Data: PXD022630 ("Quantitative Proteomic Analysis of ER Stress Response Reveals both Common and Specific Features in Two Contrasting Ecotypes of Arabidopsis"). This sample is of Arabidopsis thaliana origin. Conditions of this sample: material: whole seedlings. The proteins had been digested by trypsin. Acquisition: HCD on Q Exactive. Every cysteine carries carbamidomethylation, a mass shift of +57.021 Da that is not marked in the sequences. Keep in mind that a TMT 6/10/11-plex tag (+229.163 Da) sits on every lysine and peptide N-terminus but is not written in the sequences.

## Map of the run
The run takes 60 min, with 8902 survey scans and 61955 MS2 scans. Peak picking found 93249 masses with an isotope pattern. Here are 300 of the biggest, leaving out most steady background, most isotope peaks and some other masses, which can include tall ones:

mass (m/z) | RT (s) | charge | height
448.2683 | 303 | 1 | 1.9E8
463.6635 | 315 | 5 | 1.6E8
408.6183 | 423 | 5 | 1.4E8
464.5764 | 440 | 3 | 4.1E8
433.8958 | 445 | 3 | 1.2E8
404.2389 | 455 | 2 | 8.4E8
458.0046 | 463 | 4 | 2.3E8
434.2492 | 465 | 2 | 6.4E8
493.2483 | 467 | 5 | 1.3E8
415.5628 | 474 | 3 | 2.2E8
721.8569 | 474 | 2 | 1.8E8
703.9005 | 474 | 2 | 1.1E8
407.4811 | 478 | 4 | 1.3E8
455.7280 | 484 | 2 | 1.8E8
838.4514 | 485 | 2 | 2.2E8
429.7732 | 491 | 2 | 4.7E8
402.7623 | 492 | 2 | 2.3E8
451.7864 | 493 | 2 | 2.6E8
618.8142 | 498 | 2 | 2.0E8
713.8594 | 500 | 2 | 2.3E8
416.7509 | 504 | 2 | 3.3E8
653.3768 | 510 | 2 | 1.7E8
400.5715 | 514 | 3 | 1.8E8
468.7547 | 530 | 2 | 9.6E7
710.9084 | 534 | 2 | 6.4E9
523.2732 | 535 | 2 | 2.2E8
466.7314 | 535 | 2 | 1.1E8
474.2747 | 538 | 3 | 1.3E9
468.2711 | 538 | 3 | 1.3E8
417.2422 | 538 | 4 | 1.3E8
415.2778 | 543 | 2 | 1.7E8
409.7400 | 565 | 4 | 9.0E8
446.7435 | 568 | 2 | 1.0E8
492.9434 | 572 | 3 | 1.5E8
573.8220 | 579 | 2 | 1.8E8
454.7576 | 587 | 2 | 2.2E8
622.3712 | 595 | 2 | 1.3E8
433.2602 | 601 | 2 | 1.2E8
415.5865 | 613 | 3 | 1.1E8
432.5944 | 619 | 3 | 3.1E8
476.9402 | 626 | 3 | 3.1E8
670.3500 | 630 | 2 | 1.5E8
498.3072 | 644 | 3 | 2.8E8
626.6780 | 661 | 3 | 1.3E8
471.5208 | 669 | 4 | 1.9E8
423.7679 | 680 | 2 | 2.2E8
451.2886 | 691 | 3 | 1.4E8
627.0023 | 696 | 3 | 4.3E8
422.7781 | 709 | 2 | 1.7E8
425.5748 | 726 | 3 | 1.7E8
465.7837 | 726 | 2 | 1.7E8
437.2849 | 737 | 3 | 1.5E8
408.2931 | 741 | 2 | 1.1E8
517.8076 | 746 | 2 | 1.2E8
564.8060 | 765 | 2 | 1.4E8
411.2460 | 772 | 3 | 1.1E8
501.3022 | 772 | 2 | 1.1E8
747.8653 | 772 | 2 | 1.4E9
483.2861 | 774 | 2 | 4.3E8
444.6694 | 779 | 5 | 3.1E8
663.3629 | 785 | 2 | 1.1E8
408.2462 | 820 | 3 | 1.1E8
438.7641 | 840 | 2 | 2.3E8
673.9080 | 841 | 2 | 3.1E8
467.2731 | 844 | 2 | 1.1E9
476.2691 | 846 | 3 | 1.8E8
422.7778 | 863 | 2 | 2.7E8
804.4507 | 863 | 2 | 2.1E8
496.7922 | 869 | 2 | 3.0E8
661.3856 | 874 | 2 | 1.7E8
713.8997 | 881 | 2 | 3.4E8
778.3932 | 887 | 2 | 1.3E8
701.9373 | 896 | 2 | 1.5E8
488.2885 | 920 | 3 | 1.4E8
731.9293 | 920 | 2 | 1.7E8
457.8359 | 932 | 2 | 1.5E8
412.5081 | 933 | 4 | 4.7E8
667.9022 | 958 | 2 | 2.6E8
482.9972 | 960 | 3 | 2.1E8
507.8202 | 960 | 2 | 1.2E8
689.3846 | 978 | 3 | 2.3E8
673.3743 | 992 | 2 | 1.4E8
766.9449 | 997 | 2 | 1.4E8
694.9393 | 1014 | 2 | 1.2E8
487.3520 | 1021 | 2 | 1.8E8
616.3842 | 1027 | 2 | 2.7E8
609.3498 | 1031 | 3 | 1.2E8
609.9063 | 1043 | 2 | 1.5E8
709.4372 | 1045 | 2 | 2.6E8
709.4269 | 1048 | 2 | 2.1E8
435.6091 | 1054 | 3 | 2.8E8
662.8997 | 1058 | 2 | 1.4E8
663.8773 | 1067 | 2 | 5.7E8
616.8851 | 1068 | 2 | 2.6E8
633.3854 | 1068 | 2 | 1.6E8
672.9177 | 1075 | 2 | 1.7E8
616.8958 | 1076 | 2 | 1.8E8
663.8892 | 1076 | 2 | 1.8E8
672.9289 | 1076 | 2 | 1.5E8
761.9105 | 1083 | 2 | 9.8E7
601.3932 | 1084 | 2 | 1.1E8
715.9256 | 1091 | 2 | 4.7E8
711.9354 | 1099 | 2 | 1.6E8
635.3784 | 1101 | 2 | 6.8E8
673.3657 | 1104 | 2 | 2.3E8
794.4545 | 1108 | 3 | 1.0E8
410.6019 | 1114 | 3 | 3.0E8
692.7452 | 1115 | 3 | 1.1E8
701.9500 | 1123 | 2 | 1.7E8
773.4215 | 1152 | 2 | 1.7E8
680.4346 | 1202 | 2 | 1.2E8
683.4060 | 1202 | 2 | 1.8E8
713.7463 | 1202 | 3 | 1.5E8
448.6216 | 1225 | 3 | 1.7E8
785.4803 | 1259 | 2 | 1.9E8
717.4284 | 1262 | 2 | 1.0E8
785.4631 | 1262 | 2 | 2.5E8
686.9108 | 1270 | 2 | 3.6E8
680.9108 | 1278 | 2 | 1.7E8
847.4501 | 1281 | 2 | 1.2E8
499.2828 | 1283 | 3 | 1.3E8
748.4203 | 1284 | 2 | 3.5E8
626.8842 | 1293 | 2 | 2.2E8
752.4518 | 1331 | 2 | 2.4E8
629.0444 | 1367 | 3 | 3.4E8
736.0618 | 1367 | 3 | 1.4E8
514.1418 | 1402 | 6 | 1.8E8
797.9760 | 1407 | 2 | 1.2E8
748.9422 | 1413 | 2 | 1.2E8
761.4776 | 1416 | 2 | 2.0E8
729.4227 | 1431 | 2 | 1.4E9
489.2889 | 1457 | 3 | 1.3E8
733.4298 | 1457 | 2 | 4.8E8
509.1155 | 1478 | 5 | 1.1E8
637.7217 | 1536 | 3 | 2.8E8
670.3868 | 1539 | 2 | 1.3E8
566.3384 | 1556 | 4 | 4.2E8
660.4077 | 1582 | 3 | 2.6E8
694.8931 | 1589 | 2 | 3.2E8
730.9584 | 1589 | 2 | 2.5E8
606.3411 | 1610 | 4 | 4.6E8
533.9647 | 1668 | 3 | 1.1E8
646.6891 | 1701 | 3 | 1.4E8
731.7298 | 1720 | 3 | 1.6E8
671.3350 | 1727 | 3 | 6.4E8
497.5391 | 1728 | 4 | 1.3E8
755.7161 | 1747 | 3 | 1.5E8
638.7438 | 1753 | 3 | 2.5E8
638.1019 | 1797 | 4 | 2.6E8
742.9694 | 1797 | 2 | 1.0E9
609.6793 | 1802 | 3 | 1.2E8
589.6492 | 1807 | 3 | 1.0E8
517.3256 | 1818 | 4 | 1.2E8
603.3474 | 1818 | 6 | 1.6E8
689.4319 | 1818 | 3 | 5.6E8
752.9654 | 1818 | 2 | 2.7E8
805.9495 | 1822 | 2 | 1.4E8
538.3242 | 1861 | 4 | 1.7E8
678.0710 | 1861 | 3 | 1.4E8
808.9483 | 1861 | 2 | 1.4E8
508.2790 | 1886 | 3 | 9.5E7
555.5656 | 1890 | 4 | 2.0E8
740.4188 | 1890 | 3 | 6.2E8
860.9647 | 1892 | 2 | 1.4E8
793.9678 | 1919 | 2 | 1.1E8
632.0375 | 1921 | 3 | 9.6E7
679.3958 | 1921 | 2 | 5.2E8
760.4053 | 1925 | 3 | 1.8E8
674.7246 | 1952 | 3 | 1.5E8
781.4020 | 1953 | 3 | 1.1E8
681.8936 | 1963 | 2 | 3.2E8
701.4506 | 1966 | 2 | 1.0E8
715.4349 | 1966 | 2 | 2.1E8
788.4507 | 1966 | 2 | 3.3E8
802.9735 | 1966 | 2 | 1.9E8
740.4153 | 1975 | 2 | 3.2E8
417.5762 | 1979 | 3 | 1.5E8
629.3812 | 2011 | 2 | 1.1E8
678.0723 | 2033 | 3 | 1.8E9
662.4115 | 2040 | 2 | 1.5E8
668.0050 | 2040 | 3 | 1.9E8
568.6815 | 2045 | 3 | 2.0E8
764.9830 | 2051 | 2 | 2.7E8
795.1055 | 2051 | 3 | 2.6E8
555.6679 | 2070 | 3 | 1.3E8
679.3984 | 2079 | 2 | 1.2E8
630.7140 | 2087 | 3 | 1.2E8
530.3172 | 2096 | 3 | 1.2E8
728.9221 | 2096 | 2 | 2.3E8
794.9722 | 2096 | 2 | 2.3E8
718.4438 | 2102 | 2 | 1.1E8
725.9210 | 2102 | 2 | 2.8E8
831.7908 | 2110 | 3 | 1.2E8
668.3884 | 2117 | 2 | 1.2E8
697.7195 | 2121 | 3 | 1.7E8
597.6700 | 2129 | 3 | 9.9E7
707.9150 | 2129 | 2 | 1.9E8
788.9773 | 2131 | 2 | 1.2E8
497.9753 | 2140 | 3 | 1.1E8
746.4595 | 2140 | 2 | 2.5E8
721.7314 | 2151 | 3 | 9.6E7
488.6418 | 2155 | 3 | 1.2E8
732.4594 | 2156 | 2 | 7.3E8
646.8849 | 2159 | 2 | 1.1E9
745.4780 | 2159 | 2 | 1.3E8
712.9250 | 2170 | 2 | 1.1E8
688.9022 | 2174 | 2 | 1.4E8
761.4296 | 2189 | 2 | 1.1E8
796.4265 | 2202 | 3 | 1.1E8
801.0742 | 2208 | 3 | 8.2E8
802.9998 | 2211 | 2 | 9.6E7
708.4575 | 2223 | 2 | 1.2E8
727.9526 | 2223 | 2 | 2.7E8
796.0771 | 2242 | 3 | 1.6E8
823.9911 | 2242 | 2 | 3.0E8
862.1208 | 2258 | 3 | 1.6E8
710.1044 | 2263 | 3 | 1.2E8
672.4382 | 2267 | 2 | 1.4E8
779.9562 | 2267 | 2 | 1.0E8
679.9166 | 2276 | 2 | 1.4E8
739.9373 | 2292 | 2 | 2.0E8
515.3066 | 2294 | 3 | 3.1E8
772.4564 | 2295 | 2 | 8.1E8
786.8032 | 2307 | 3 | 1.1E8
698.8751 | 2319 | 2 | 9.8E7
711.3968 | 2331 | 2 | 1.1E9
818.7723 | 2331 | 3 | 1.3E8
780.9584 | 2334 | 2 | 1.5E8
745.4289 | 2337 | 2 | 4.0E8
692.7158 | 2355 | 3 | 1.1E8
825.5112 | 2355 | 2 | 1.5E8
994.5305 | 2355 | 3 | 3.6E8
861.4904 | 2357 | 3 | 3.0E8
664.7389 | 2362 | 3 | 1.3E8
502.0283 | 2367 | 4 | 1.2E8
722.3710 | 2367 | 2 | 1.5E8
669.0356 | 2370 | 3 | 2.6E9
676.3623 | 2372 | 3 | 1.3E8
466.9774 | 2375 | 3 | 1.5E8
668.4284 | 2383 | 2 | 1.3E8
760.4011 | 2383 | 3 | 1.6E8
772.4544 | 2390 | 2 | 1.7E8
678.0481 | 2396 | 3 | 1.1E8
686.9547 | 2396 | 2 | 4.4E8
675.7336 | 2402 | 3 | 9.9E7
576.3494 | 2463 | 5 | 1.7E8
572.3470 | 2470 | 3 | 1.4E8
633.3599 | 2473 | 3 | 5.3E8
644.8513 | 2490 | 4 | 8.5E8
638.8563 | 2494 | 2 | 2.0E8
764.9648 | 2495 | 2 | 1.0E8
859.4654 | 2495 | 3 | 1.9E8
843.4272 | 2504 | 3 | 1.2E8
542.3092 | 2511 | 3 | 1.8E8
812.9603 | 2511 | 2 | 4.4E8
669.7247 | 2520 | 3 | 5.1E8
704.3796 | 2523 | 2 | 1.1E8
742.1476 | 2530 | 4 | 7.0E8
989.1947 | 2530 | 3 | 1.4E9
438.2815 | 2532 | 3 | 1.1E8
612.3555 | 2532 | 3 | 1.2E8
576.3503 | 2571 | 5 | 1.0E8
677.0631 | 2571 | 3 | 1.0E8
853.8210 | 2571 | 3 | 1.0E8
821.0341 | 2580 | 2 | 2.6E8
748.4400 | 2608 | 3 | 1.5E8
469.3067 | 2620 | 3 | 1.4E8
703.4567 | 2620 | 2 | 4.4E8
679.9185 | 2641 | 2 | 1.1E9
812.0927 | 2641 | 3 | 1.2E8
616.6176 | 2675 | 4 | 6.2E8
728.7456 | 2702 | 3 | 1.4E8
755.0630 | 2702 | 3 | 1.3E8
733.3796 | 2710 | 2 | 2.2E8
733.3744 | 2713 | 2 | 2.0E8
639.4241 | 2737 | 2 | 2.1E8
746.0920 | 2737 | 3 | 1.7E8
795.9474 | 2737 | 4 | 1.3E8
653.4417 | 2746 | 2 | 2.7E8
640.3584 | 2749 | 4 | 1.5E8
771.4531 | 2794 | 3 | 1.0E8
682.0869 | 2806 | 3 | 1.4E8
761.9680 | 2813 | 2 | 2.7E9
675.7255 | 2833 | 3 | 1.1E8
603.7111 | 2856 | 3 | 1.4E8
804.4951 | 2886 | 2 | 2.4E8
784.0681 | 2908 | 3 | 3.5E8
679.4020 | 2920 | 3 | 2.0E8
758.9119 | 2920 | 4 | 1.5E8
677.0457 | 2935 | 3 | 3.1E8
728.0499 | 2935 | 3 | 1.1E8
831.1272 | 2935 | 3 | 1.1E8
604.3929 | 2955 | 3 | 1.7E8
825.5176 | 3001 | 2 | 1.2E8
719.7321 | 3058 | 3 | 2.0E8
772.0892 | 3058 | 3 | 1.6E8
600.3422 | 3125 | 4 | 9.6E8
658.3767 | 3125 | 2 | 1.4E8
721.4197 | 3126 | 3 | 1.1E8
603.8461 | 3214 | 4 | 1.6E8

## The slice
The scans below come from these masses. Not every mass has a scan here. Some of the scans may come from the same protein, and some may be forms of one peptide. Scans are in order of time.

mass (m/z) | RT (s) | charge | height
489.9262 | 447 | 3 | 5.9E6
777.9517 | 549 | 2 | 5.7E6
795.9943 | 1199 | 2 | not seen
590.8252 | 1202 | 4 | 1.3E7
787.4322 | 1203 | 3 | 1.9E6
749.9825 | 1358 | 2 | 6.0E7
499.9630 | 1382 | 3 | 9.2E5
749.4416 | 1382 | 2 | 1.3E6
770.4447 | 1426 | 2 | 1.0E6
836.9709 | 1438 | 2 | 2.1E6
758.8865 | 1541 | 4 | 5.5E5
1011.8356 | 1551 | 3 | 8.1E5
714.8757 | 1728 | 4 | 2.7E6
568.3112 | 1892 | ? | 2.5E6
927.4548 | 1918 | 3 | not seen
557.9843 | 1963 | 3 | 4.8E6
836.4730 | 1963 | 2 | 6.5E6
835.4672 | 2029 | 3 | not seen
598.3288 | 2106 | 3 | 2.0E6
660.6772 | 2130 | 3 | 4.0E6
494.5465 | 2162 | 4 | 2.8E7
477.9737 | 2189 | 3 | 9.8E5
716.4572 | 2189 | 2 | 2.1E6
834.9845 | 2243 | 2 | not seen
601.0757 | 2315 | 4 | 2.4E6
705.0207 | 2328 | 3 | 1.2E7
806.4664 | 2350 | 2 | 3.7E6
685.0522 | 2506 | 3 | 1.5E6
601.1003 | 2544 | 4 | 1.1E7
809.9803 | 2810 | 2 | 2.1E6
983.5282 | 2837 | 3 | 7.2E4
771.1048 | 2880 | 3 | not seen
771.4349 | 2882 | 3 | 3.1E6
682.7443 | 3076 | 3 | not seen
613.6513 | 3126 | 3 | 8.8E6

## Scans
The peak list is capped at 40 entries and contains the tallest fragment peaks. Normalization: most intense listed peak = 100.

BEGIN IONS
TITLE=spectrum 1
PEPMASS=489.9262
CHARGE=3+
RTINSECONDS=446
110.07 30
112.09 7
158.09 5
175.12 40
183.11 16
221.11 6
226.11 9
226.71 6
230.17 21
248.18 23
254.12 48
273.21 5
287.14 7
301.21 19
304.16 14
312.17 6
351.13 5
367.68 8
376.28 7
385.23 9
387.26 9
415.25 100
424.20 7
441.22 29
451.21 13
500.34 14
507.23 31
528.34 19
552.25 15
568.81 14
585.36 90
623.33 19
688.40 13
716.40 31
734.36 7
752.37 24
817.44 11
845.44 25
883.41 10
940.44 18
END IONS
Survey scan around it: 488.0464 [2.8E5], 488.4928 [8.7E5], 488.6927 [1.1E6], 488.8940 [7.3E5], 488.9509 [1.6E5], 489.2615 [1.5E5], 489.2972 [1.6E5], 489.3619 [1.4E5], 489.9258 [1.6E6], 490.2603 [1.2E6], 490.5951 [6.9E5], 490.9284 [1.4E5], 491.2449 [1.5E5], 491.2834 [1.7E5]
Peaks accounted for:
175.12  y1
304.16  y2
716.40  y5
845.44  y6
623.33  b3
752.37  b4
158.09  y1-17
287.14  y2-17
734.36  b4-18
385.23  internal VER
112.09  Imm-R-17
230.17  cleaved tag
Putative peptide: FM[+15.9949]VERQQER (prob. 0.99)
Protein: TRM12 (AXX17_At1g57110, A0A178VZT1)

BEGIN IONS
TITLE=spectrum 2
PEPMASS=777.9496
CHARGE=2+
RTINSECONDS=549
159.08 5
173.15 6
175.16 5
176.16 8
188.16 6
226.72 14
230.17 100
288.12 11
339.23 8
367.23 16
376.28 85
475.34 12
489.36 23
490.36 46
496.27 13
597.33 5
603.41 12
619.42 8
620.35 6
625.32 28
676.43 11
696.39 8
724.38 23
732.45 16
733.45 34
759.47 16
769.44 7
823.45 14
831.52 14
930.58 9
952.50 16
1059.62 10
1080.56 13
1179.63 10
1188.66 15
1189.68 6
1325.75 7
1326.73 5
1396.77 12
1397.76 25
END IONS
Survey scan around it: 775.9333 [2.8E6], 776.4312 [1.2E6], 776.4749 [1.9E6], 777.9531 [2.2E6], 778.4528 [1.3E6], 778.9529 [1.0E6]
Peaks accounted for:
376.28  y1
475.34  y2
603.41  y3
732.45  y4
831.52  y5
930.58  y6
1059.62  y7
1188.66  y8
367.23  b1
496.27  b2
625.32  b3
724.38  b4
823.45  b5
952.50  b6
1080.56  b7
1179.63  b8
339.23  a1
597.33  a3
696.39  a4
769.44  precursor-17(2+)
230.17  cleaved tag
1189.68  y8 M+1
Putative peptide: HEEVVEQVK (prob. 0.90)
Protein: Probable mitochondrial-processing peptidase subunit beta, mitochondrial (MPPbeta, Q42290)

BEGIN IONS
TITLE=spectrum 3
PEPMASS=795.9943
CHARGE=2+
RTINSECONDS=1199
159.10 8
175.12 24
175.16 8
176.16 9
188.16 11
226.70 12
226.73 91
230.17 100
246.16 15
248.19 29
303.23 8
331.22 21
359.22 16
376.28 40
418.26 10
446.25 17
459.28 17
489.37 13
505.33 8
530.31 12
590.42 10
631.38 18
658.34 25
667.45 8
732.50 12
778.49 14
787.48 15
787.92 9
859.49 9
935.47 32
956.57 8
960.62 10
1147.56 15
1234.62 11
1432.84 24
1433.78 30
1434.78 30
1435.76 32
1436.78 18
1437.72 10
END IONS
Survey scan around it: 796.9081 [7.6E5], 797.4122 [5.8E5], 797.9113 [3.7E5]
Peaks accounted for:
376.28  y1
489.37  y2
590.42  y3
732.50  y5
960.62  y7
331.22  b1
459.28  b2
631.38  b4
859.49  b6
303.23  a1
787.48  precursor-17(2+)
230.17  cleaved tag
Putative peptide: TQATIDAATIK (prob. 0.99)
Protein: hypothetical protein (AT9943_LOCUS5207, A0A7G2E850)

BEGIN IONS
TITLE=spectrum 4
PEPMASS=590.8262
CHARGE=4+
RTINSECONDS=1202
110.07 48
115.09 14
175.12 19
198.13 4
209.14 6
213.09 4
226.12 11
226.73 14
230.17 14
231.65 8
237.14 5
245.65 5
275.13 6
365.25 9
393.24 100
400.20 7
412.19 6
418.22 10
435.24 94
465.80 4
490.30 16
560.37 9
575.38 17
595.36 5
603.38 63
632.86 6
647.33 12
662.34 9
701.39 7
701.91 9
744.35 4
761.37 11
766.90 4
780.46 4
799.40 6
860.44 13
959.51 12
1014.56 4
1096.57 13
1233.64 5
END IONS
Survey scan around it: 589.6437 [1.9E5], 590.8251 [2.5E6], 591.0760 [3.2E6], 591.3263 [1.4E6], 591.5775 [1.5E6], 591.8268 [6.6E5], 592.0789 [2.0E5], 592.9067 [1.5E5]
Peaks accounted for:
175.12  y1
435.24  y3
647.33  y5
761.37  y6
860.44  y7
959.51  y8
1096.57  y9
1233.64  y10
766.90  y13(2+)
393.24  b1
490.30  b2
603.38  b3
1014.56  b7
632.86  b9(2+)
701.39  b10(2+)
418.22  y3-17
744.35  y6-17
365.25  a1
575.38  a3
198.13  internal PQ-28
209.14  internal HV-28
213.09  internal PD
226.12  internal PQ
237.14  internal HV
275.13  internal HH
412.19  internal PQGE
662.34  internal PQGEIH
110.07  Imm-H
230.17  cleaved tag
Putative peptide: YPLPQGEIHHVVNPDPYR (prob. 0.99)
Protein: Alanine--glyoxylate aminotransferase 2 homolog 1, mitochondrial (AGT2, Q940M2)

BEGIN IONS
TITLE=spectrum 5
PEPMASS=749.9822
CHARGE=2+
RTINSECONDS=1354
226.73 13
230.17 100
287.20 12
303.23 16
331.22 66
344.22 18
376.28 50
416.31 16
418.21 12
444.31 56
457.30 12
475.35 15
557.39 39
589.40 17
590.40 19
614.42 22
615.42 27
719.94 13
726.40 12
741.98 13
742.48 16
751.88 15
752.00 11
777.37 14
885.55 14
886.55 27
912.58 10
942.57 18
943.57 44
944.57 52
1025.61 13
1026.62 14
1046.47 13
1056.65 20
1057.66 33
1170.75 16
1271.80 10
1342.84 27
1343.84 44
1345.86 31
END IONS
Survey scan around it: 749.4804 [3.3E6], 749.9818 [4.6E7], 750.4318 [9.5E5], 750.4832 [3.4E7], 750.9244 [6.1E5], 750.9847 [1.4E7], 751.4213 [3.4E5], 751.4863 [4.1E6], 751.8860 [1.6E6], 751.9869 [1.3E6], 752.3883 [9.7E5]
Peaks accounted for:
376.28  y1
475.35  y2
589.40  y3
885.55  y6
942.57  y7
331.22  b1
444.31  b2
557.39  b3
614.42  b4
303.23  a1
416.31  a2
230.17  cleaved tag
Putative peptide: TILGPAQNVK (prob. 0.99)
Protein: Probable mitochondrial-processing peptidase subunit beta, mitochondrial (MPPbeta, Q42290)

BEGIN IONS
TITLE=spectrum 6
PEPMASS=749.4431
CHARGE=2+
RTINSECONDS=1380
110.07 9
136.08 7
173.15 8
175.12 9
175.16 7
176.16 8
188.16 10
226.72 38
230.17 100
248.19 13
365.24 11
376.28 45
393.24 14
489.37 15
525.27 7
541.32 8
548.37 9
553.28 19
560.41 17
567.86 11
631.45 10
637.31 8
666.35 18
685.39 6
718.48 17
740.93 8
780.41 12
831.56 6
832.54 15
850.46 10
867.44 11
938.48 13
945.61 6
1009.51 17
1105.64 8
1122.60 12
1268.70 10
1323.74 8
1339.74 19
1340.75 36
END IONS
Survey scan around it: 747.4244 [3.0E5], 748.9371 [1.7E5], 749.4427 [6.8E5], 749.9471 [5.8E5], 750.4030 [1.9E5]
Peaks accounted for:
376.28  y1
489.37  y2
560.41  y3
631.45  y4
718.48  y5
945.61  y7
1105.64  y8
393.24  b1
553.28  b2
780.41  b4
867.44  b5
938.48  b6
1009.51  b7
1122.60  b8
365.24  a1
525.27  a2
740.93  precursor-17(2+)
136.08  Imm-Y
230.17  cleaved tag
Putative peptide: YCLNSAALK (prob. 0.99)
Protein: Peptide methionine sulfoxide reductase B1, chloroplastic (MSRB1, Q9C8M2)
Further peaks fit a co-eluting peptide: SYADIAVTAK, 2+, precursor 748.95. Ions: y3 548.37, b4 666.35, y6 831.56, b6 850.46

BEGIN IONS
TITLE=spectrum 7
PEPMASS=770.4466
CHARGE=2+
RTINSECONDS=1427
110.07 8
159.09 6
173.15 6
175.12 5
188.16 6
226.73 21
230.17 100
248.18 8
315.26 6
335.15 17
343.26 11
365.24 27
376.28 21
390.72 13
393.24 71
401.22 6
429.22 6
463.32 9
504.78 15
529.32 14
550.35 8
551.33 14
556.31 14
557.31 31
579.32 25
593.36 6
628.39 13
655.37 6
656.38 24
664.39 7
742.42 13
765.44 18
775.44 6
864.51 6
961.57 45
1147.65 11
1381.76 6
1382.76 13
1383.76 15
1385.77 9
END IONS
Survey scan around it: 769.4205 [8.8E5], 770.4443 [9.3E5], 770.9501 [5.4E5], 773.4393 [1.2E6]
Peaks accounted for:
376.28  y1
463.32  y2
550.35  y3
664.39  y4
765.44  y5
864.51  y6
961.57  y7
1147.65  y8
393.24  b1
579.32  b2
775.44  b4
365.24  a1
551.33  a2
159.09  Imm-W
230.17  cleaved tag
Putative peptide: YWPVTNSSK (prob. 0.99)
Protein: Serine/threonine protein phosphatase 2A 59 kDa regulatory subunit B' gamma isoform (B'GAMMA, Q8RW96) (or a close relative)

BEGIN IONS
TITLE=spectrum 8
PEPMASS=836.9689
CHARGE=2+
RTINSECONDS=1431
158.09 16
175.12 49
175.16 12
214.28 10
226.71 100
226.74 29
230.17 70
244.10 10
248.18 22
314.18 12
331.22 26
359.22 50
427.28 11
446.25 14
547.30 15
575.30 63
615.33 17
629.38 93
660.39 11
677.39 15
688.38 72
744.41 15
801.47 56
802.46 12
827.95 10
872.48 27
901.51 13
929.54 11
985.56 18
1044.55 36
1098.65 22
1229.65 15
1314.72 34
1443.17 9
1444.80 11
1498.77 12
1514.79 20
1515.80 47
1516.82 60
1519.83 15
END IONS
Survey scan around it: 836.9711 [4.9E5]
Peaks accounted for:
175.12  y1
629.38  y6
744.41  y7
872.48  y8
985.56  y9
1098.65  y10
1314.72  y12
359.22  b1
446.25  b2
575.30  b3
688.38  b4
801.47  b5
929.54  b6
1044.55  b7
1229.65  b9
158.09  y1-17
314.18  y3-17
427.28  y4-17
331.22  a1
547.30  a3
660.39  a4
827.95  precursor-18(2+)
244.10  internal QD
230.17  cleaved tag
Putative peptide: ESELIQDNALGVR (prob. 0.99)
Protein: Isopentenyl-diphosphate Delta-isomerase II, chloroplastic (IPP2, Q42553)

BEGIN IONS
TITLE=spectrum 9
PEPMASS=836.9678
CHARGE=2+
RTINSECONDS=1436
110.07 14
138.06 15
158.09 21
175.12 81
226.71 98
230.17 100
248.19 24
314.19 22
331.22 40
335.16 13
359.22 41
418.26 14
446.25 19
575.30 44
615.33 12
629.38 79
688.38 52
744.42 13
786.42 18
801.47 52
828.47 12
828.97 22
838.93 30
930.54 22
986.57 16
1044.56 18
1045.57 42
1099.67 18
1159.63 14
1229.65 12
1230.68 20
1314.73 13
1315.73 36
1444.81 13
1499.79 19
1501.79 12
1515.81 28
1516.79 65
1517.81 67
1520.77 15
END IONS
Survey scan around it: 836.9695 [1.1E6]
Same precursor as scan 8 and at about the same time. Recurring here: that scan's b3, b4, b5, b7, b9, y1, y6 and y12.
Peaks accounted for:
175.12  y1
629.38  y6
1314.73  y12
359.22  b1
446.25  b2
575.30  b3
688.38  b4
801.47  b5
1044.56  b7
1229.65  b9
158.09  y1-17
314.19  y3-17
331.22  a1
418.26  a2
828.47  precursor-17(2+)
230.17  cleaved tag
828.97  precursor-17(2+) M+1
Putative peptide: ESELIQDNALGVR (prob. 0.99)
Protein: Isopentenyl-diphosphate Delta-isomerase II, chloroplastic (IPP2, Q42553)

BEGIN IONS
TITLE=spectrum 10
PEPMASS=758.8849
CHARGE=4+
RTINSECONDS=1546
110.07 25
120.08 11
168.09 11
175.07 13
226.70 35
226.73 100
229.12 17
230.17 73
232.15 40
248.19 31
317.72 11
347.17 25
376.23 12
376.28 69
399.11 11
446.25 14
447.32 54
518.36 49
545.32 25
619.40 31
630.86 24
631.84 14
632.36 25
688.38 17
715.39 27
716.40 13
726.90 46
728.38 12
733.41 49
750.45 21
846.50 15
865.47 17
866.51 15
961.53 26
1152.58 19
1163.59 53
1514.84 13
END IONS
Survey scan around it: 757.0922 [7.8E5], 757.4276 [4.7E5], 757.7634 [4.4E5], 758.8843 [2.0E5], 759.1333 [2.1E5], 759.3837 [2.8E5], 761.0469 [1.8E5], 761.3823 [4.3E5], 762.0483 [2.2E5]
Peaks accounted for:
376.28  y1
447.32  y2
518.36  y3
619.40  y4
750.45  y5
865.47  y6
1152.58  y9
446.25  b2
545.32  b3
632.36  b4
733.41  b5
846.50  b6
961.53  b7
1163.59  b9
715.39  b5-18
175.07  internal SS
229.12  internal LD
230.17  cleaved tag
716.40  b5-18 M+1
Putative peptide: TDVSTLDSDVSSSSNGVSEADMTAAK (prob. 0.99)
Protein: Pyruvate, phosphate dikinase regulatory protein 1, chloroplastic (RP1, O49562)

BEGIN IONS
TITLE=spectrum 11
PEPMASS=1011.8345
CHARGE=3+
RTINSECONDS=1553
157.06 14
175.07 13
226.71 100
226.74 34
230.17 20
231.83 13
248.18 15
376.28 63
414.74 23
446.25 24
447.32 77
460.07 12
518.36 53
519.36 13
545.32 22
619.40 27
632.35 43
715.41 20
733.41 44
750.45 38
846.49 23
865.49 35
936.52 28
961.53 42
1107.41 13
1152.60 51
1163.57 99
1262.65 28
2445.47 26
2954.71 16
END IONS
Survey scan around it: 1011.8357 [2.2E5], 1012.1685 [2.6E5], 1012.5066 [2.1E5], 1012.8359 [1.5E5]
Compared with scan 10, the neutral mass is about 0.97 Da heavier. Shared peaks include scan 10's b9, y1, y2, y3, y4, y5, y6 and y9.
Peaks accounted for:
376.28  y1
447.32  y2
518.36  y3
619.40  y4
750.45  y5
865.49  y6
936.52  y7
1152.60  y9
446.25  b2
545.32  b3
632.35  b4
733.41  b5
846.49  b6
961.53  b7
1163.57  b9
1262.65  b10
715.41  b5-18
157.06  internal SS-18
175.07  internal SS
230.17  cleaved tag
Putative peptide: TDVSTLDSDVSSSSN[+0.9840]GVSEADMTAAK (prob. 0.85)
Protein: Pyruvate, phosphate dikinase regulatory protein 1, chloroplastic (RP1, O49562)

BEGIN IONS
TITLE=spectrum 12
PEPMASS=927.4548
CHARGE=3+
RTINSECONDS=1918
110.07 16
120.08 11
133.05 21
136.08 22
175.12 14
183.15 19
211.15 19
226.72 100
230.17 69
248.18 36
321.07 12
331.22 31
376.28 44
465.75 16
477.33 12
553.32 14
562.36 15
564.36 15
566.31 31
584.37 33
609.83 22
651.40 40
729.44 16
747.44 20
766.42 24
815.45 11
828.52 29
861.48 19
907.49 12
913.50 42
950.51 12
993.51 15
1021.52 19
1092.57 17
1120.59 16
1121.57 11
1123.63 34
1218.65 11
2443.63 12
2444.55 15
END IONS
Peaks accounted for:
376.28  y1
477.33  y2
564.36  y3
651.40  y4
766.42  y5
913.50  y6
1123.63  y8
331.22  b1
584.37  b4
747.44  b5
861.48  b6
1021.52  b7
1120.59  b8
553.32  y8-18(2+)
993.51  a7
183.15  internal PL-28
211.15  internal PL
321.07  internal CC
120.08  Imm-F
133.05  Imm-C(cam)
136.08  Imm-Y
230.17  cleaved tag
Putative peptide: TPGVYNCVCCDTPLFDSSTK selected as M+1 (prob. 0.99)
Protein: Peptide methionine sulfoxide reductase B1, chloroplastic (MSRB1, Q9C8M2)

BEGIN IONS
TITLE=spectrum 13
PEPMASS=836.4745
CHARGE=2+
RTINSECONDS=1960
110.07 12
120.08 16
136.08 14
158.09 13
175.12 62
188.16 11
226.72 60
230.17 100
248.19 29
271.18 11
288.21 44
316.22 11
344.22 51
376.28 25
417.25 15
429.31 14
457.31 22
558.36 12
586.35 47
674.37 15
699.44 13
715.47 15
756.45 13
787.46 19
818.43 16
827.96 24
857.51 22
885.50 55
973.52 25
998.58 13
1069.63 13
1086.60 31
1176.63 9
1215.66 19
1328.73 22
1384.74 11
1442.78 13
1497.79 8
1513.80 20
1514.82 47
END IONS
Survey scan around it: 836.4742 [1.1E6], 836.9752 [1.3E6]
Peaks accounted for:
175.12  y1
288.21  y2
417.25  y3
674.37  y6
787.46  y7
973.52  y9
1086.60  y10
1215.66  y11
1328.73  y12
344.22  b1
457.31  b2
586.35  b3
699.44  b4
756.45  b5
885.50  b6
998.58  b7
1069.63  b8
1384.74  b11
158.09  y1-17
271.18  y2-17
316.22  a1
429.31  a2
558.36  a3
857.51  a6
827.96  precursor-17(2+)
230.17  cleaved tag
Putative peptide: NLELGEIAGEELR (prob. 0.99)
Protein: Pentatricopeptide repeat-containing protein At5g13270, chloroplastic (PCMP-H90, Q9LYU9)

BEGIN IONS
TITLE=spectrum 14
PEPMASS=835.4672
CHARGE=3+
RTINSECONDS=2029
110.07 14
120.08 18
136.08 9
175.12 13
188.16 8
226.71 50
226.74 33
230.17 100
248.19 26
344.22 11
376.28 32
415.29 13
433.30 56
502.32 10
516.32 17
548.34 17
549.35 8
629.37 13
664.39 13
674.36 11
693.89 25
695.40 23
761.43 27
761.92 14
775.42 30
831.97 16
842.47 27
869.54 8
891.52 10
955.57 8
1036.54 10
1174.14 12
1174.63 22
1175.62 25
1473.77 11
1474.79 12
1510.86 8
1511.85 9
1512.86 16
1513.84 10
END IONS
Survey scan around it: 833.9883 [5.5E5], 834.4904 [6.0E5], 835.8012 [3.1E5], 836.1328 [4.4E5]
Peaks accounted for:
376.28  y1
433.30  y2
548.34  y3
695.40  y4
842.47  y5
955.57  y6
1473.77  y10
344.22  b1
674.36  b4
516.32  b5(2+)
629.37  b7(2+)
693.89  b8(2+)
775.42  b9(2+)
831.97  b10(2+)
1036.54  b13(2+)
415.29  a2
120.08  Imm-F
136.08  Imm-Y
230.17  cleaved tag
1474.79  y10 M+1
Putative peptide: NVCAKPEEYIFFDGK (prob. 0.99)
Protein: Inactive GDSL esterase/lipase-like protein 25 (MVP1, Q7XA74)

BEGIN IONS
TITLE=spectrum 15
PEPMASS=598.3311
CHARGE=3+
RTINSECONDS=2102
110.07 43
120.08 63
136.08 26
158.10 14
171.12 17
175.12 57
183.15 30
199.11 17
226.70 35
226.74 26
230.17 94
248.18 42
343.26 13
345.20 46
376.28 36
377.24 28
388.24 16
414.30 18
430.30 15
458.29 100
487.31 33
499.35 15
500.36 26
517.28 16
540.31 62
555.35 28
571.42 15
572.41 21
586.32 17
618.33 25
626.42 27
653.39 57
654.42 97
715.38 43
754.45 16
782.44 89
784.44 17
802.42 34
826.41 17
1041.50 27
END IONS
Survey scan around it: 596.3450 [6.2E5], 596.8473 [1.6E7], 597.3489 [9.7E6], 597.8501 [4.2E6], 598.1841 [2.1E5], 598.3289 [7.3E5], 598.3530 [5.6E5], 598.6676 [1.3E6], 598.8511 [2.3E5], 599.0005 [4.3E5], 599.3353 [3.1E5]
Peaks accounted for:
175.12  y1
345.20  b1
458.29  b2
555.35  b3
654.42  b4
158.10  y1-17
430.30  a2
626.42  a4
120.08  Imm-F
230.17  cleaved tag
Putative peptide: DLPVVGGTGDFVMTR (prob. 0.85)
Protein: Dirigent protein 13 (DIR13, Q9T017)

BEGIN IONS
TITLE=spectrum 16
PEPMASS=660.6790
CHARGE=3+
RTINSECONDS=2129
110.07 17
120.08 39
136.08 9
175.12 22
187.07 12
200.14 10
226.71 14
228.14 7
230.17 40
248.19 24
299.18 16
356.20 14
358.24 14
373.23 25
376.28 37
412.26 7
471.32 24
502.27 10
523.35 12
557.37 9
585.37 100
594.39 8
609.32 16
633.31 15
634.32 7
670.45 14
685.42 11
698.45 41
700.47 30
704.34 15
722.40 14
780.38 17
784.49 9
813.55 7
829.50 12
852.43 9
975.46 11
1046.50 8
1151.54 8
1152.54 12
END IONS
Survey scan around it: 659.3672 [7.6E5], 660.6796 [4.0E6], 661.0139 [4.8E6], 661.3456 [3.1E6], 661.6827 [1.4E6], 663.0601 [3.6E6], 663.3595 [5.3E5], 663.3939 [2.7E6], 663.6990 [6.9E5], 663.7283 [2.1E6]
Peaks accounted for:
175.12  y1
373.23  y3
502.27  y4
633.31  y5
780.38  y6
1151.54  y10
358.24  b2
471.32  b3
585.37  b4
698.45  b5
829.50  b6
356.20  y3-17
557.37  a4
670.45  a5
187.07  internal GE
200.14  internal LN-28
228.14  internal LN
299.18  internal ALN
412.26  internal ALNI
120.08  Imm-F
230.17  cleaved tag
Putative peptide: GALNIMGENAFMEPTR (prob. 0.99)
Protein: Dirigent protein 13 (DIR13, Q9T017)

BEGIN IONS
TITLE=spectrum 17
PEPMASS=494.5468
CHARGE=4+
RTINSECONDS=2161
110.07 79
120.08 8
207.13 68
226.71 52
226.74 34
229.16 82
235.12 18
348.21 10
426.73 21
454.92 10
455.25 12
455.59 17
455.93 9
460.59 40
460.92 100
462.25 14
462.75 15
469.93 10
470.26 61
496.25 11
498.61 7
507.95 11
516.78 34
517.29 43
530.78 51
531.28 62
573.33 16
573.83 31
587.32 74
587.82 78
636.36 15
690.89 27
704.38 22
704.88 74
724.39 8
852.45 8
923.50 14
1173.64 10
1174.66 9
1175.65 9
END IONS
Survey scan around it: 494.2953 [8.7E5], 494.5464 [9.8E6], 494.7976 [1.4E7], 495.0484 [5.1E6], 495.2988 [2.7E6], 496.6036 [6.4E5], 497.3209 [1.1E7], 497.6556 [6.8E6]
Peaks accounted for: no assignments
Putative peptide: none found

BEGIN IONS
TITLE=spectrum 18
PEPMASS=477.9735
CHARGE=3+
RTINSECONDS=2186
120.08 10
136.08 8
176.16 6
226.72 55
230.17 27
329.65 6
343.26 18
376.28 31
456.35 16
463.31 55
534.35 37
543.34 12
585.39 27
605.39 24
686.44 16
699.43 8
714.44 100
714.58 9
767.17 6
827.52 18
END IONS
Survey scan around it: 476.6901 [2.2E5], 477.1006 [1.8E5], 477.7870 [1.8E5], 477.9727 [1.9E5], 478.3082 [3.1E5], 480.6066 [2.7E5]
Peaks accounted for:
376.28  y1
463.31  y2
534.35  y3
605.39  y4
343.26  b1
456.35  b2
585.39  b3
714.44  b4
827.52  b5
686.44  a4
230.17  cleaved tag
Putative peptide: LLEELAASK (prob. 0.99)
Protein: Serine/threonine protein phosphatase 2A 59 kDa regulatory subunit B' gamma isoform (B'GAMMA, Q8RW96)

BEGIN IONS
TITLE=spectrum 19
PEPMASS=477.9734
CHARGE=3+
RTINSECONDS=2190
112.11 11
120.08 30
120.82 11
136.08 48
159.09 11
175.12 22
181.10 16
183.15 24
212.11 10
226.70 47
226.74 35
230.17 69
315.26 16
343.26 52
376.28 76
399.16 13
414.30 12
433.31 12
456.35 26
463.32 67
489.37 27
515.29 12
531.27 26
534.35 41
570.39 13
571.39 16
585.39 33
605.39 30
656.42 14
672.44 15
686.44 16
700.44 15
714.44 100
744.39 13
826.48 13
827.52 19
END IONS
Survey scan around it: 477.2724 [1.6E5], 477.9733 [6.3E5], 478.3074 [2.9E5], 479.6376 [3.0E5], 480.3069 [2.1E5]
Same precursor as scan 18 and at about the same time. Shared peaks include that scan's b2, b3, b4, b5, y1, y2, y3 and y4.
Peaks accounted for:
376.28  y1
463.32  y2
534.35  y3
605.39  y4
343.26  b1
456.35  b2
585.39  b3
714.44  b4
827.52  b5
315.26  a1
686.44  a4
230.17  cleaved tag
Putative peptide: LLEELAASK (prob. 0.99)
Protein: Serine/threonine protein phosphatase 2A 59 kDa regulatory subunit B' gamma isoform (B'GAMMA, Q8RW96)

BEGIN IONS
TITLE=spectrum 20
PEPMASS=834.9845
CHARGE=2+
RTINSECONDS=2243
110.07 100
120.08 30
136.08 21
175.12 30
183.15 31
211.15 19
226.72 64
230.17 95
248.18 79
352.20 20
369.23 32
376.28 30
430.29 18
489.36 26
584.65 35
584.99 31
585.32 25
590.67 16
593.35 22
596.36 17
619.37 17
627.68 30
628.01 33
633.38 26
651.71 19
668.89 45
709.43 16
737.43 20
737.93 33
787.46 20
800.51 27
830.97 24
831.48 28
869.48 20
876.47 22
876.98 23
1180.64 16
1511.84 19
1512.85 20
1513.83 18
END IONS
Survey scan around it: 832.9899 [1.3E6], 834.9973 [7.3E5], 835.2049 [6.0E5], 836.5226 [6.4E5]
Peaks accounted for:
376.28  y1
489.36  y2
800.51  y5
430.29  b2
593.35  b3
869.48  b5
1180.64  b8
120.08  Imm-F
136.08  Imm-Y
230.17  cleaved tag
Putative peptide: SLYFEPVDIK (prob. 0.90)
Protein: a variant or close relative of hypothetical protein (AT9943_LOCUS5207, A0A7G2E850)

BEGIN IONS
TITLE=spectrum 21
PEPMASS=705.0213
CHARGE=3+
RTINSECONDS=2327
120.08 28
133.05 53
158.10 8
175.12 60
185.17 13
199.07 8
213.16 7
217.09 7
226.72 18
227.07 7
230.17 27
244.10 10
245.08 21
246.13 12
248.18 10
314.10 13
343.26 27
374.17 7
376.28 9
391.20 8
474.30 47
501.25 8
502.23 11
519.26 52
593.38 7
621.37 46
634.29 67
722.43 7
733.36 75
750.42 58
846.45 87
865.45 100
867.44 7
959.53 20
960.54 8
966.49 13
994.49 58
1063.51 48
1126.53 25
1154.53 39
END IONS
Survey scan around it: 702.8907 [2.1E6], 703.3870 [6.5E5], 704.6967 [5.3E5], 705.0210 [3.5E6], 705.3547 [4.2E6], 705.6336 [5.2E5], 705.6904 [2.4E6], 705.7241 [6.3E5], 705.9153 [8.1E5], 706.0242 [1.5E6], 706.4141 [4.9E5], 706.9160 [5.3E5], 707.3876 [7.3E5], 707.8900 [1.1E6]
Peaks accounted for:
175.12  y1
391.20  y3
519.26  y4
634.29  y5
733.36  y6
846.45  y7
959.53  y8
343.26  b1
474.30  b2
621.37  b3
750.42  b4
865.45  b5
994.49  b6
1154.53  b7
158.10  y1-17
374.17  y3-17
501.25  y4-18
502.23  y4-17
593.38  a3
722.43  a4
966.49  a6
1126.53  a7
185.17  internal LV-28
199.07  internal TD-18
213.16  internal LV
217.09  internal TD
227.07  internal ED-18
244.10  internal DQ
245.08  internal ED
120.08  Imm-F
133.05  Imm-C(cam)
230.17  cleaved tag
960.54  y8 M+1
Putative peptide: LMFEDECILVDQTDR (prob. 0.99)
Protein: a variant or close relative of Isopentenyl-diphosphate Delta-isomerase II, chloroplastic (IPP2, Q42553)

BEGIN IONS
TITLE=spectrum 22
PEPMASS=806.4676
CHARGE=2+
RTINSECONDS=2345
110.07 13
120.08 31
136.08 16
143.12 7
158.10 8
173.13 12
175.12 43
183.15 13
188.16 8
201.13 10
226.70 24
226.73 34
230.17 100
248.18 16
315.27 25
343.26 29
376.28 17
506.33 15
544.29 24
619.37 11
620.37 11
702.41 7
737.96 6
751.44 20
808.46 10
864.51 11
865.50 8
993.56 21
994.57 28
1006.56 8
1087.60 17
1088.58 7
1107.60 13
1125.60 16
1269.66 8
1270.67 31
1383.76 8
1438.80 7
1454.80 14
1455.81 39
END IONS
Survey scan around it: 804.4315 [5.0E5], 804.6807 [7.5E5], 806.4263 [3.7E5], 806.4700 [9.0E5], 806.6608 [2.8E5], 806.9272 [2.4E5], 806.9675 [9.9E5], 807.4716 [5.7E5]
Peaks accounted for:
175.12  y1
619.37  y5
1269.66  y11
343.26  b1
506.33  b2
751.44  b5
864.51  b6
993.56  b7
158.10  y1-17
1088.58  y10-18
315.27  a1
136.08  Imm-Y
230.17  cleaved tag
865.50  b6 M+1
Putative peptide: LYTGSLEMISLR (prob. 0.99)
Protein: Alanine--glyoxylate aminotransferase 2 homolog 1, mitochondrial (AGT2, Q940M2)

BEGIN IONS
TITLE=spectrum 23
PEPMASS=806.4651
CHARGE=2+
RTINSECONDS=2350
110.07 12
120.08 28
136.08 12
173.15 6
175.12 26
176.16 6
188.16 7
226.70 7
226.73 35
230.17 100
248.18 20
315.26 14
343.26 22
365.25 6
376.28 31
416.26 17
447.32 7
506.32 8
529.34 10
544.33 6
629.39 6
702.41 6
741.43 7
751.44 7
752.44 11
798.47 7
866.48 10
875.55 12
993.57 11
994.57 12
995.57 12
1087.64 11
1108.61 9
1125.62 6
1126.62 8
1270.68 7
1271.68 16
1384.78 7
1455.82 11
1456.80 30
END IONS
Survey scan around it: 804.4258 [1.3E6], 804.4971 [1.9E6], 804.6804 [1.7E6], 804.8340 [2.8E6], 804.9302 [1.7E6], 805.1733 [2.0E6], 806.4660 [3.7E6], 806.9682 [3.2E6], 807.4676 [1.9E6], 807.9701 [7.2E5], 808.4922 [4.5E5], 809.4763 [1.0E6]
Same precursor as scan 22 and at about the same time. Shared peaks include that scan's b1, b2, b5, b7 and y1.
Peaks accounted for:
175.12  y1
343.26  b1
506.32  b2
751.44  b5
993.57  b7
315.26  a1
136.08  Imm-Y
230.17  cleaved tag
994.57  b7 M+1
995.57  b7 M+2
Putative peptide: LYTGSLEMISLR (prob. 0.90)
Protein: Alanine--glyoxylate aminotransferase 2 homolog 1, mitochondrial (AGT2, Q940M2)

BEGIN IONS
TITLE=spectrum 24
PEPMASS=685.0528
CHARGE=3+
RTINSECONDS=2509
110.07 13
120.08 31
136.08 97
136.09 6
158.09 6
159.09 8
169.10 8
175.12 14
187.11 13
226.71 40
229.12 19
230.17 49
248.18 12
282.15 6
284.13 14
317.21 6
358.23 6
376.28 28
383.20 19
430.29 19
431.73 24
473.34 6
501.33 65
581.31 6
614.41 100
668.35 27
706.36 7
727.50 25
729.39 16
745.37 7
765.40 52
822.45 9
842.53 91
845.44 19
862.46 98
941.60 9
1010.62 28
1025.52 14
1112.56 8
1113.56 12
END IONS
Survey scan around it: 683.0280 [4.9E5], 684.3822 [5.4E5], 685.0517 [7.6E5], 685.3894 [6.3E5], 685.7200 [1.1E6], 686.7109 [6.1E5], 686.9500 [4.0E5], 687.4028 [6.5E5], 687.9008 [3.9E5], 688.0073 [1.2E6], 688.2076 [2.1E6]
Peaks accounted for:
175.12  y1
581.31  y5
668.35  y6
765.40  y7
383.20  y7(2+)
862.46  y8
431.73  y8(2+)
1025.52  y9
1112.56  y10
317.21  b1
430.29  b2
501.33  b3
614.41  b4
727.50  b5
842.53  b6
941.60  b7
158.09  y1-17
845.44  y8-17
1010.62  b8-18
473.34  a3
169.10  internal VS-18
187.11  internal VS
229.12  internal LD
282.15  internal PPS
120.08  Imm-F
136.08  Imm-Y
230.17  cleaved tag
Putative peptide: SLAILDVSYPPSATSFR (prob. 0.99)
Protein: Glucan endo-1,3-beta-glucosidase 10 (At5g42100, Q9FHX5)

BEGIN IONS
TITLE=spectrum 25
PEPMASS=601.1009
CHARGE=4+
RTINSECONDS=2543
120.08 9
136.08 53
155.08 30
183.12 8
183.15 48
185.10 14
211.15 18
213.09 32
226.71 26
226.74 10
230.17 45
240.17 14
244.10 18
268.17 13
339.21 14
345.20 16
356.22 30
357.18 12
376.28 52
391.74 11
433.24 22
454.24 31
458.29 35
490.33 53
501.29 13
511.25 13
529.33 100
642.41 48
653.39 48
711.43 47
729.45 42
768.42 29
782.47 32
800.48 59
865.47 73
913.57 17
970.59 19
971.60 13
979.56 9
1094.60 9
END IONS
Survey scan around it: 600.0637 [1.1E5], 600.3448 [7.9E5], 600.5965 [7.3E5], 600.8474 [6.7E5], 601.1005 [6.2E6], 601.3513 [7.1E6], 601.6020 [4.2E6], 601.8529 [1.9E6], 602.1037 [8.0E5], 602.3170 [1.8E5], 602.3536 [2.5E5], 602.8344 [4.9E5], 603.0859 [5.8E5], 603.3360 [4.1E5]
Peaks accounted for:
376.28  y1
490.33  y2
653.39  y3
768.42  y4
865.47  y5
433.24  y5(2+)
345.20  b1
458.29  b2
529.33  b3
642.41  b4
729.45  b5
800.48  b6
913.57  b7
970.59  b8
711.43  b5-18
782.47  b6-18
155.08  internal GP
183.15  internal PI-28
185.10  internal PD-28
211.15  internal PI
213.09  internal PD
244.10  internal QD
268.17  internal IGP
339.21  internal PIQ
357.18  internal IQD
454.24  internal PIQD
136.08  Imm-Y
230.17  cleaved tag
971.60  b8 M+1
Putative peptide: DIAISAIGPIQDLPDYNK (prob. 0.99)
Protein: Probable mitochondrial-processing peptidase subunit beta, mitochondrial (MPPbeta, Q42290)

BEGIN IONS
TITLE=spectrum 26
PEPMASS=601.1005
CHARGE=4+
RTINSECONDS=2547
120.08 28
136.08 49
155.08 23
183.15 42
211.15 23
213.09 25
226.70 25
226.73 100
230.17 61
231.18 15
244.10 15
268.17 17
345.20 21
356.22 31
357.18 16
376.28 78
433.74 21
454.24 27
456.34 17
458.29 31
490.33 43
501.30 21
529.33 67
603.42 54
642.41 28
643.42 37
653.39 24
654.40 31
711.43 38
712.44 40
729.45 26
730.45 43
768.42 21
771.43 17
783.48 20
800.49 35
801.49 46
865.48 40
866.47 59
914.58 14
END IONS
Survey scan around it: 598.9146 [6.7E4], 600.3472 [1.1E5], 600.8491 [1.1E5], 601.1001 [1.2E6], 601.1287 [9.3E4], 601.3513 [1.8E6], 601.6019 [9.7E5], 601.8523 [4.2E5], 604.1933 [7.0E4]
The same precursor as scan 25 and at about the same time. Recurring here: scan 25's b4, b5, b6, y1, y2, y3, y4 and y5.
Peaks accounted for:
376.28  y1
490.33  y2
653.39  y3
768.42  y4
865.48  y5
345.20  b1
458.29  b2
529.33  b3
642.41  b4
729.45  b5
800.49  b6
711.43  b5-18
268.17  internal IGP
357.18  internal IQD
454.24  internal PIQD
136.08  Imm-Y
230.17  cleaved tag
231.18  cleaved tag M+1
Putative peptide: DIAISAIGPIQDLPDYNK (prob. 0.99)
Protein: Probable mitochondrial-processing peptidase subunit beta, mitochondrial (MPPbeta, Q42290)

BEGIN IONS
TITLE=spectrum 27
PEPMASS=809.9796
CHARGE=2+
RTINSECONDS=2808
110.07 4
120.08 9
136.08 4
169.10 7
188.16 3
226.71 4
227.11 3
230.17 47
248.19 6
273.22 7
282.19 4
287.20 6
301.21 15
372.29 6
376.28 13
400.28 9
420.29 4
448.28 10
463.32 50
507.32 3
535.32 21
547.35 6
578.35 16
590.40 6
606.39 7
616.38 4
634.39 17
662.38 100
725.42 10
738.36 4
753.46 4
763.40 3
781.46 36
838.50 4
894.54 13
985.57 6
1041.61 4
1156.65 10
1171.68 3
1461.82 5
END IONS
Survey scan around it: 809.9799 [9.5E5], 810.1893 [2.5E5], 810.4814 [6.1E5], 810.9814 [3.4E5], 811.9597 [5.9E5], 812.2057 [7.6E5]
Peaks accounted for:
376.28  y1
463.32  y2
578.35  y3
725.42  y4
838.50  y5
985.57  y6
1171.68  y8
301.21  b1
448.28  b2
535.32  b3
634.39  b4
781.46  b5
894.54  b6
1041.61  b7
1156.65  b8
616.38  b4-18
273.22  a1
420.29  a2
507.32  a3
606.39  a4
753.46  a5
120.08  Imm-F
230.17  cleaved tag
Putative peptide: AFSVFLFN[+0.9840]SK (prob. 0.99)
Protein: Isopentenyl-diphosphate Delta-isomerase II, chloroplastic (IPP2, Q42553) (or a close relative)

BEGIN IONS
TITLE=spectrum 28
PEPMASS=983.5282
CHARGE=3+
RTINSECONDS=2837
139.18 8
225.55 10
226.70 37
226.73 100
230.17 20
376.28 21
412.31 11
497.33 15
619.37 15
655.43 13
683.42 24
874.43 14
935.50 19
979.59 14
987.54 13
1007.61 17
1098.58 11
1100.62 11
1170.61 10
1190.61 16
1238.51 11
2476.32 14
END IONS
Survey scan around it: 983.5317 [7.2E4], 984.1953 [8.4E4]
Peaks accounted for: no assignments
Putative peptide: no confident match

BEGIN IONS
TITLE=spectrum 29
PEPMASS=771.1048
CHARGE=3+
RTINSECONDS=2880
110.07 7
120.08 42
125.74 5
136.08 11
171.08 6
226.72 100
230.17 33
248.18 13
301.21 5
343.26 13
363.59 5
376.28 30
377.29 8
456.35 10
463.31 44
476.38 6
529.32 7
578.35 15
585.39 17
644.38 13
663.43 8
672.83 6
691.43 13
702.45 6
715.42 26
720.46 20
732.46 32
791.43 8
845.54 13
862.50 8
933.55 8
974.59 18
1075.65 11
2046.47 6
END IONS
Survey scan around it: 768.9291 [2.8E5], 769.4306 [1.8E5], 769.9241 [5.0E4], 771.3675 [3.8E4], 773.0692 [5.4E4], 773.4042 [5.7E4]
Peaks accounted for:
376.28  y1
463.31  y2
663.43  y4
720.46  y5
343.26  b1
456.35  b2
585.39  b3
732.46  b4
845.54  b5
974.59  b6
1075.65  b7
702.45  y5-18
120.08  Imm-F
230.17  cleaved tag
Putative peptide: LLEFIETCENLGTVSK (prob. 0.99)
Protein: Uncharacterized protein F17J6.9 (F17J6.9, Q9C6Q0)

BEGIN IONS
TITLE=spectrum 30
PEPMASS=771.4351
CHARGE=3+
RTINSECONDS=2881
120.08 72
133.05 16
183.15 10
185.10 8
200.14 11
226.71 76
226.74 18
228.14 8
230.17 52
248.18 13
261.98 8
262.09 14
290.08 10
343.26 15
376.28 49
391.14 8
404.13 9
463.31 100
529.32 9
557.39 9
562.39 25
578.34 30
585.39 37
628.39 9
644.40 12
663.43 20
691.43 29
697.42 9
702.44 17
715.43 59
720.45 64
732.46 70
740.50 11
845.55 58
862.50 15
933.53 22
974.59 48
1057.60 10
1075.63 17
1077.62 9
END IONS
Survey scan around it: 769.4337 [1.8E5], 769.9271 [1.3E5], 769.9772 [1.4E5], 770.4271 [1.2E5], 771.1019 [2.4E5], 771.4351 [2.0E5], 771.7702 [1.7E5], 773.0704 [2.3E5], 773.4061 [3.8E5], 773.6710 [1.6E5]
Relative to scan 29, the neutral mass is about 0.99 Da heavier. Shared peaks include that scan's b4, b5, b6, b7, y1, y2, y4 and y5.
Peaks accounted for:
376.28  y1
463.31  y2
562.39  y3
663.43  y4
720.45  y5
1077.62  y8
343.26  b1
585.39  b3
732.46  b4
845.55  b5
974.59  b6
1075.63  b7
702.44  y5-18
557.39  a3
262.09  internal TC
290.08  internal CE
120.08  Imm-F
133.05  Imm-C(cam)
230.17  cleaved tag
Putative peptide: LLEFIETCEN[+0.9840]LGTVSK (prob. 0.50); or LLEFIETCENLGTVSK selected as M+1 (prob. 0.40)
Deamidation and a 13C precursor both add about 1 Da.
Protein: Uncharacterized protein F17J6.9 (F17J6.9, Q9C6Q0)

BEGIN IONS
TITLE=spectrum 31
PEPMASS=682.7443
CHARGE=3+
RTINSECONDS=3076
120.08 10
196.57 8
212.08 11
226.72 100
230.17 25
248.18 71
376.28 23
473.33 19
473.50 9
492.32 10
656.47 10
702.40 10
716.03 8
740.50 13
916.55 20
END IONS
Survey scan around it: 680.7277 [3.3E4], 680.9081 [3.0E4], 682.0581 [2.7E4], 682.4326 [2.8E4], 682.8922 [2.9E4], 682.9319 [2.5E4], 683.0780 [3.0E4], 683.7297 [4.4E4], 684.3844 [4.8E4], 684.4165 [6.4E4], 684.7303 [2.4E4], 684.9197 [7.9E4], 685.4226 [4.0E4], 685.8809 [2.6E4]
Peaks accounted for: no assignments
Putative peptide: unassigned

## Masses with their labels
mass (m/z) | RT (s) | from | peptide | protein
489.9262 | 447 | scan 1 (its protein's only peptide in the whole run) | FM[+15.9949]VERQQER | TRM12 (A0A178VZT1) (rests on one peptide)
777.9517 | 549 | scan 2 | HEEVVEQVK | MPPbeta
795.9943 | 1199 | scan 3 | TQATIDAATIK | hypothetical protein (A0A7G2E850)
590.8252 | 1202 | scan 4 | YPLPQGEIHHVVNPDPYR | AGT2
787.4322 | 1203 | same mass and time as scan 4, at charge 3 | YPLPQGEIHHVVNPDPYR | AGT2
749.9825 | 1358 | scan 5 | TILGPAQNVK | MPPbeta
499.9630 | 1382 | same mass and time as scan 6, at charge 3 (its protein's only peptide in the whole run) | YCLNSAALK | MSRB1 (rests on one peptide)
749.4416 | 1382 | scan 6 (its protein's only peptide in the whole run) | YCLNSAALK | MSRB1 (rests on one peptide)
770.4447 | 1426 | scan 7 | YWPVTNSSK | B'GAMMA (or a close relative)
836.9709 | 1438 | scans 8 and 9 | ESELIQDNALGVR | IPP2
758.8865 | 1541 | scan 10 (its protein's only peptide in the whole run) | TDVSTLDSDVSSSSNGVSEADMTAAK | RP1 (rests on one peptide)
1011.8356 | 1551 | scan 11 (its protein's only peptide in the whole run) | TDVSTLDSDVSSSSN[+0.9840]GVSEADMTAAK | RP1 (rests on one peptide)
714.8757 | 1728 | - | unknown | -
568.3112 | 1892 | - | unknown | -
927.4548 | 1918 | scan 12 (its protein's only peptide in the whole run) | TPGVYNCVCCDTPLFDSSTK selected as M+1 | MSRB1 (rests on one peptide)
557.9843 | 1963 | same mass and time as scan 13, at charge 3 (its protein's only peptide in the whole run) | NLELGEIAGEELR | PCMP-H90 (rests on one peptide)
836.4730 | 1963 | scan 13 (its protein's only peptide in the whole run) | NLELGEIAGEELR | PCMP-H90 (rests on one peptide)
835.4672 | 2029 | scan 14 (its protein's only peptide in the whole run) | NVCAKPEEYIFFDGK | MVP1 (rests on one peptide)
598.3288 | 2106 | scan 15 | DLPVVGGTGDFVMTR | DIR13
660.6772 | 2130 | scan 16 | GALNIMGENAFMEPTR | DIR13
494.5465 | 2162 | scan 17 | unknown | -
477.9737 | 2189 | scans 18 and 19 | LLEELAASK | B'GAMMA
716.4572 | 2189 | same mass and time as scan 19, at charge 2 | LLEELAASK | B'GAMMA
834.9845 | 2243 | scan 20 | SLYFEPVDIK | a variant or close relative of hypothetical protein (A0A7G2E850)
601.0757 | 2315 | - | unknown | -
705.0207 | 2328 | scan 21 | LMFEDECILVDQTDR | a variant or close relative of IPP2
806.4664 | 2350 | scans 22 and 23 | LYTGSLEMISLR | AGT2
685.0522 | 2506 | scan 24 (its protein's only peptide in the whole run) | SLAILDVSYPPSATSFR | At5g42100 (rests on one peptide)
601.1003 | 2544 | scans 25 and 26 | DIAISAIGPIQDLPDYNK | MPPbeta
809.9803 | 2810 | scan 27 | AFSVFLFN[+0.9840]SK | IPP2 (or a close relative)
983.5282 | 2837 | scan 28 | unknown | -
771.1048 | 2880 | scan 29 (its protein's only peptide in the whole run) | LLEFIETCENLGTVSK | F17J6.9 (rests on one peptide)
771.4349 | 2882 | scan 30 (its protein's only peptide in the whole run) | LLEFIETCEN[+0.9840]LGTVSK (uncertain) | F17J6.9 (rests on one peptide)
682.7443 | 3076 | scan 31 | unknown | -
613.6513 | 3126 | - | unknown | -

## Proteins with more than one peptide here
- Scans 2, 5, 25 and 26: 3 peptides of Probable mitochondrial-processing peptidase subunit beta, mitochondrial (MPPbeta, Q42290). These scans cover residues 250-259, 289-297 and 504-521 of its 531 residues.
- Scans 3 and 20: 2 peptides of hypothetical protein (AT9943_LOCUS5207, A0A7G2E850) or of its close relatives.
- Scans 4, 22 and 23: 2 peptides of Alanine--glyoxylate aminotransferase 2 homolog 1, mitochondrial (AGT2, Q940M2). These scans cover residues 176-187 and 208-225 of its 476 residues.
- Scans 6 and 12: 2 peptides of Peptide methionine sulfoxide reductase B1, chloroplastic (MSRB1, Q9C8M2). These scans cover residues 108-127 and 185-193 of its 202 residues.
- Scans 7, 18 and 19: 2 peptides of Serine/threonine protein phosphatase 2A 59 kDa regulatory subunit B' gamma isoform (B'GAMMA, Q8RW96). These scans cover residues 348-356 and 488-496 of its 522 residues. 1 of the peptides could also come from a close relative.
- Scans 8, 9, 21 and 27: 3 peptides of Isopentenyl-diphosphate Delta-isomerase II, chloroplastic (IPP2, Q42553) or of its close relatives.
- Scans 15 and 16: 2 peptides of Dirigent protein 13 (DIR13, Q9T017). These scans cover residues 125-155 of its 184 residues.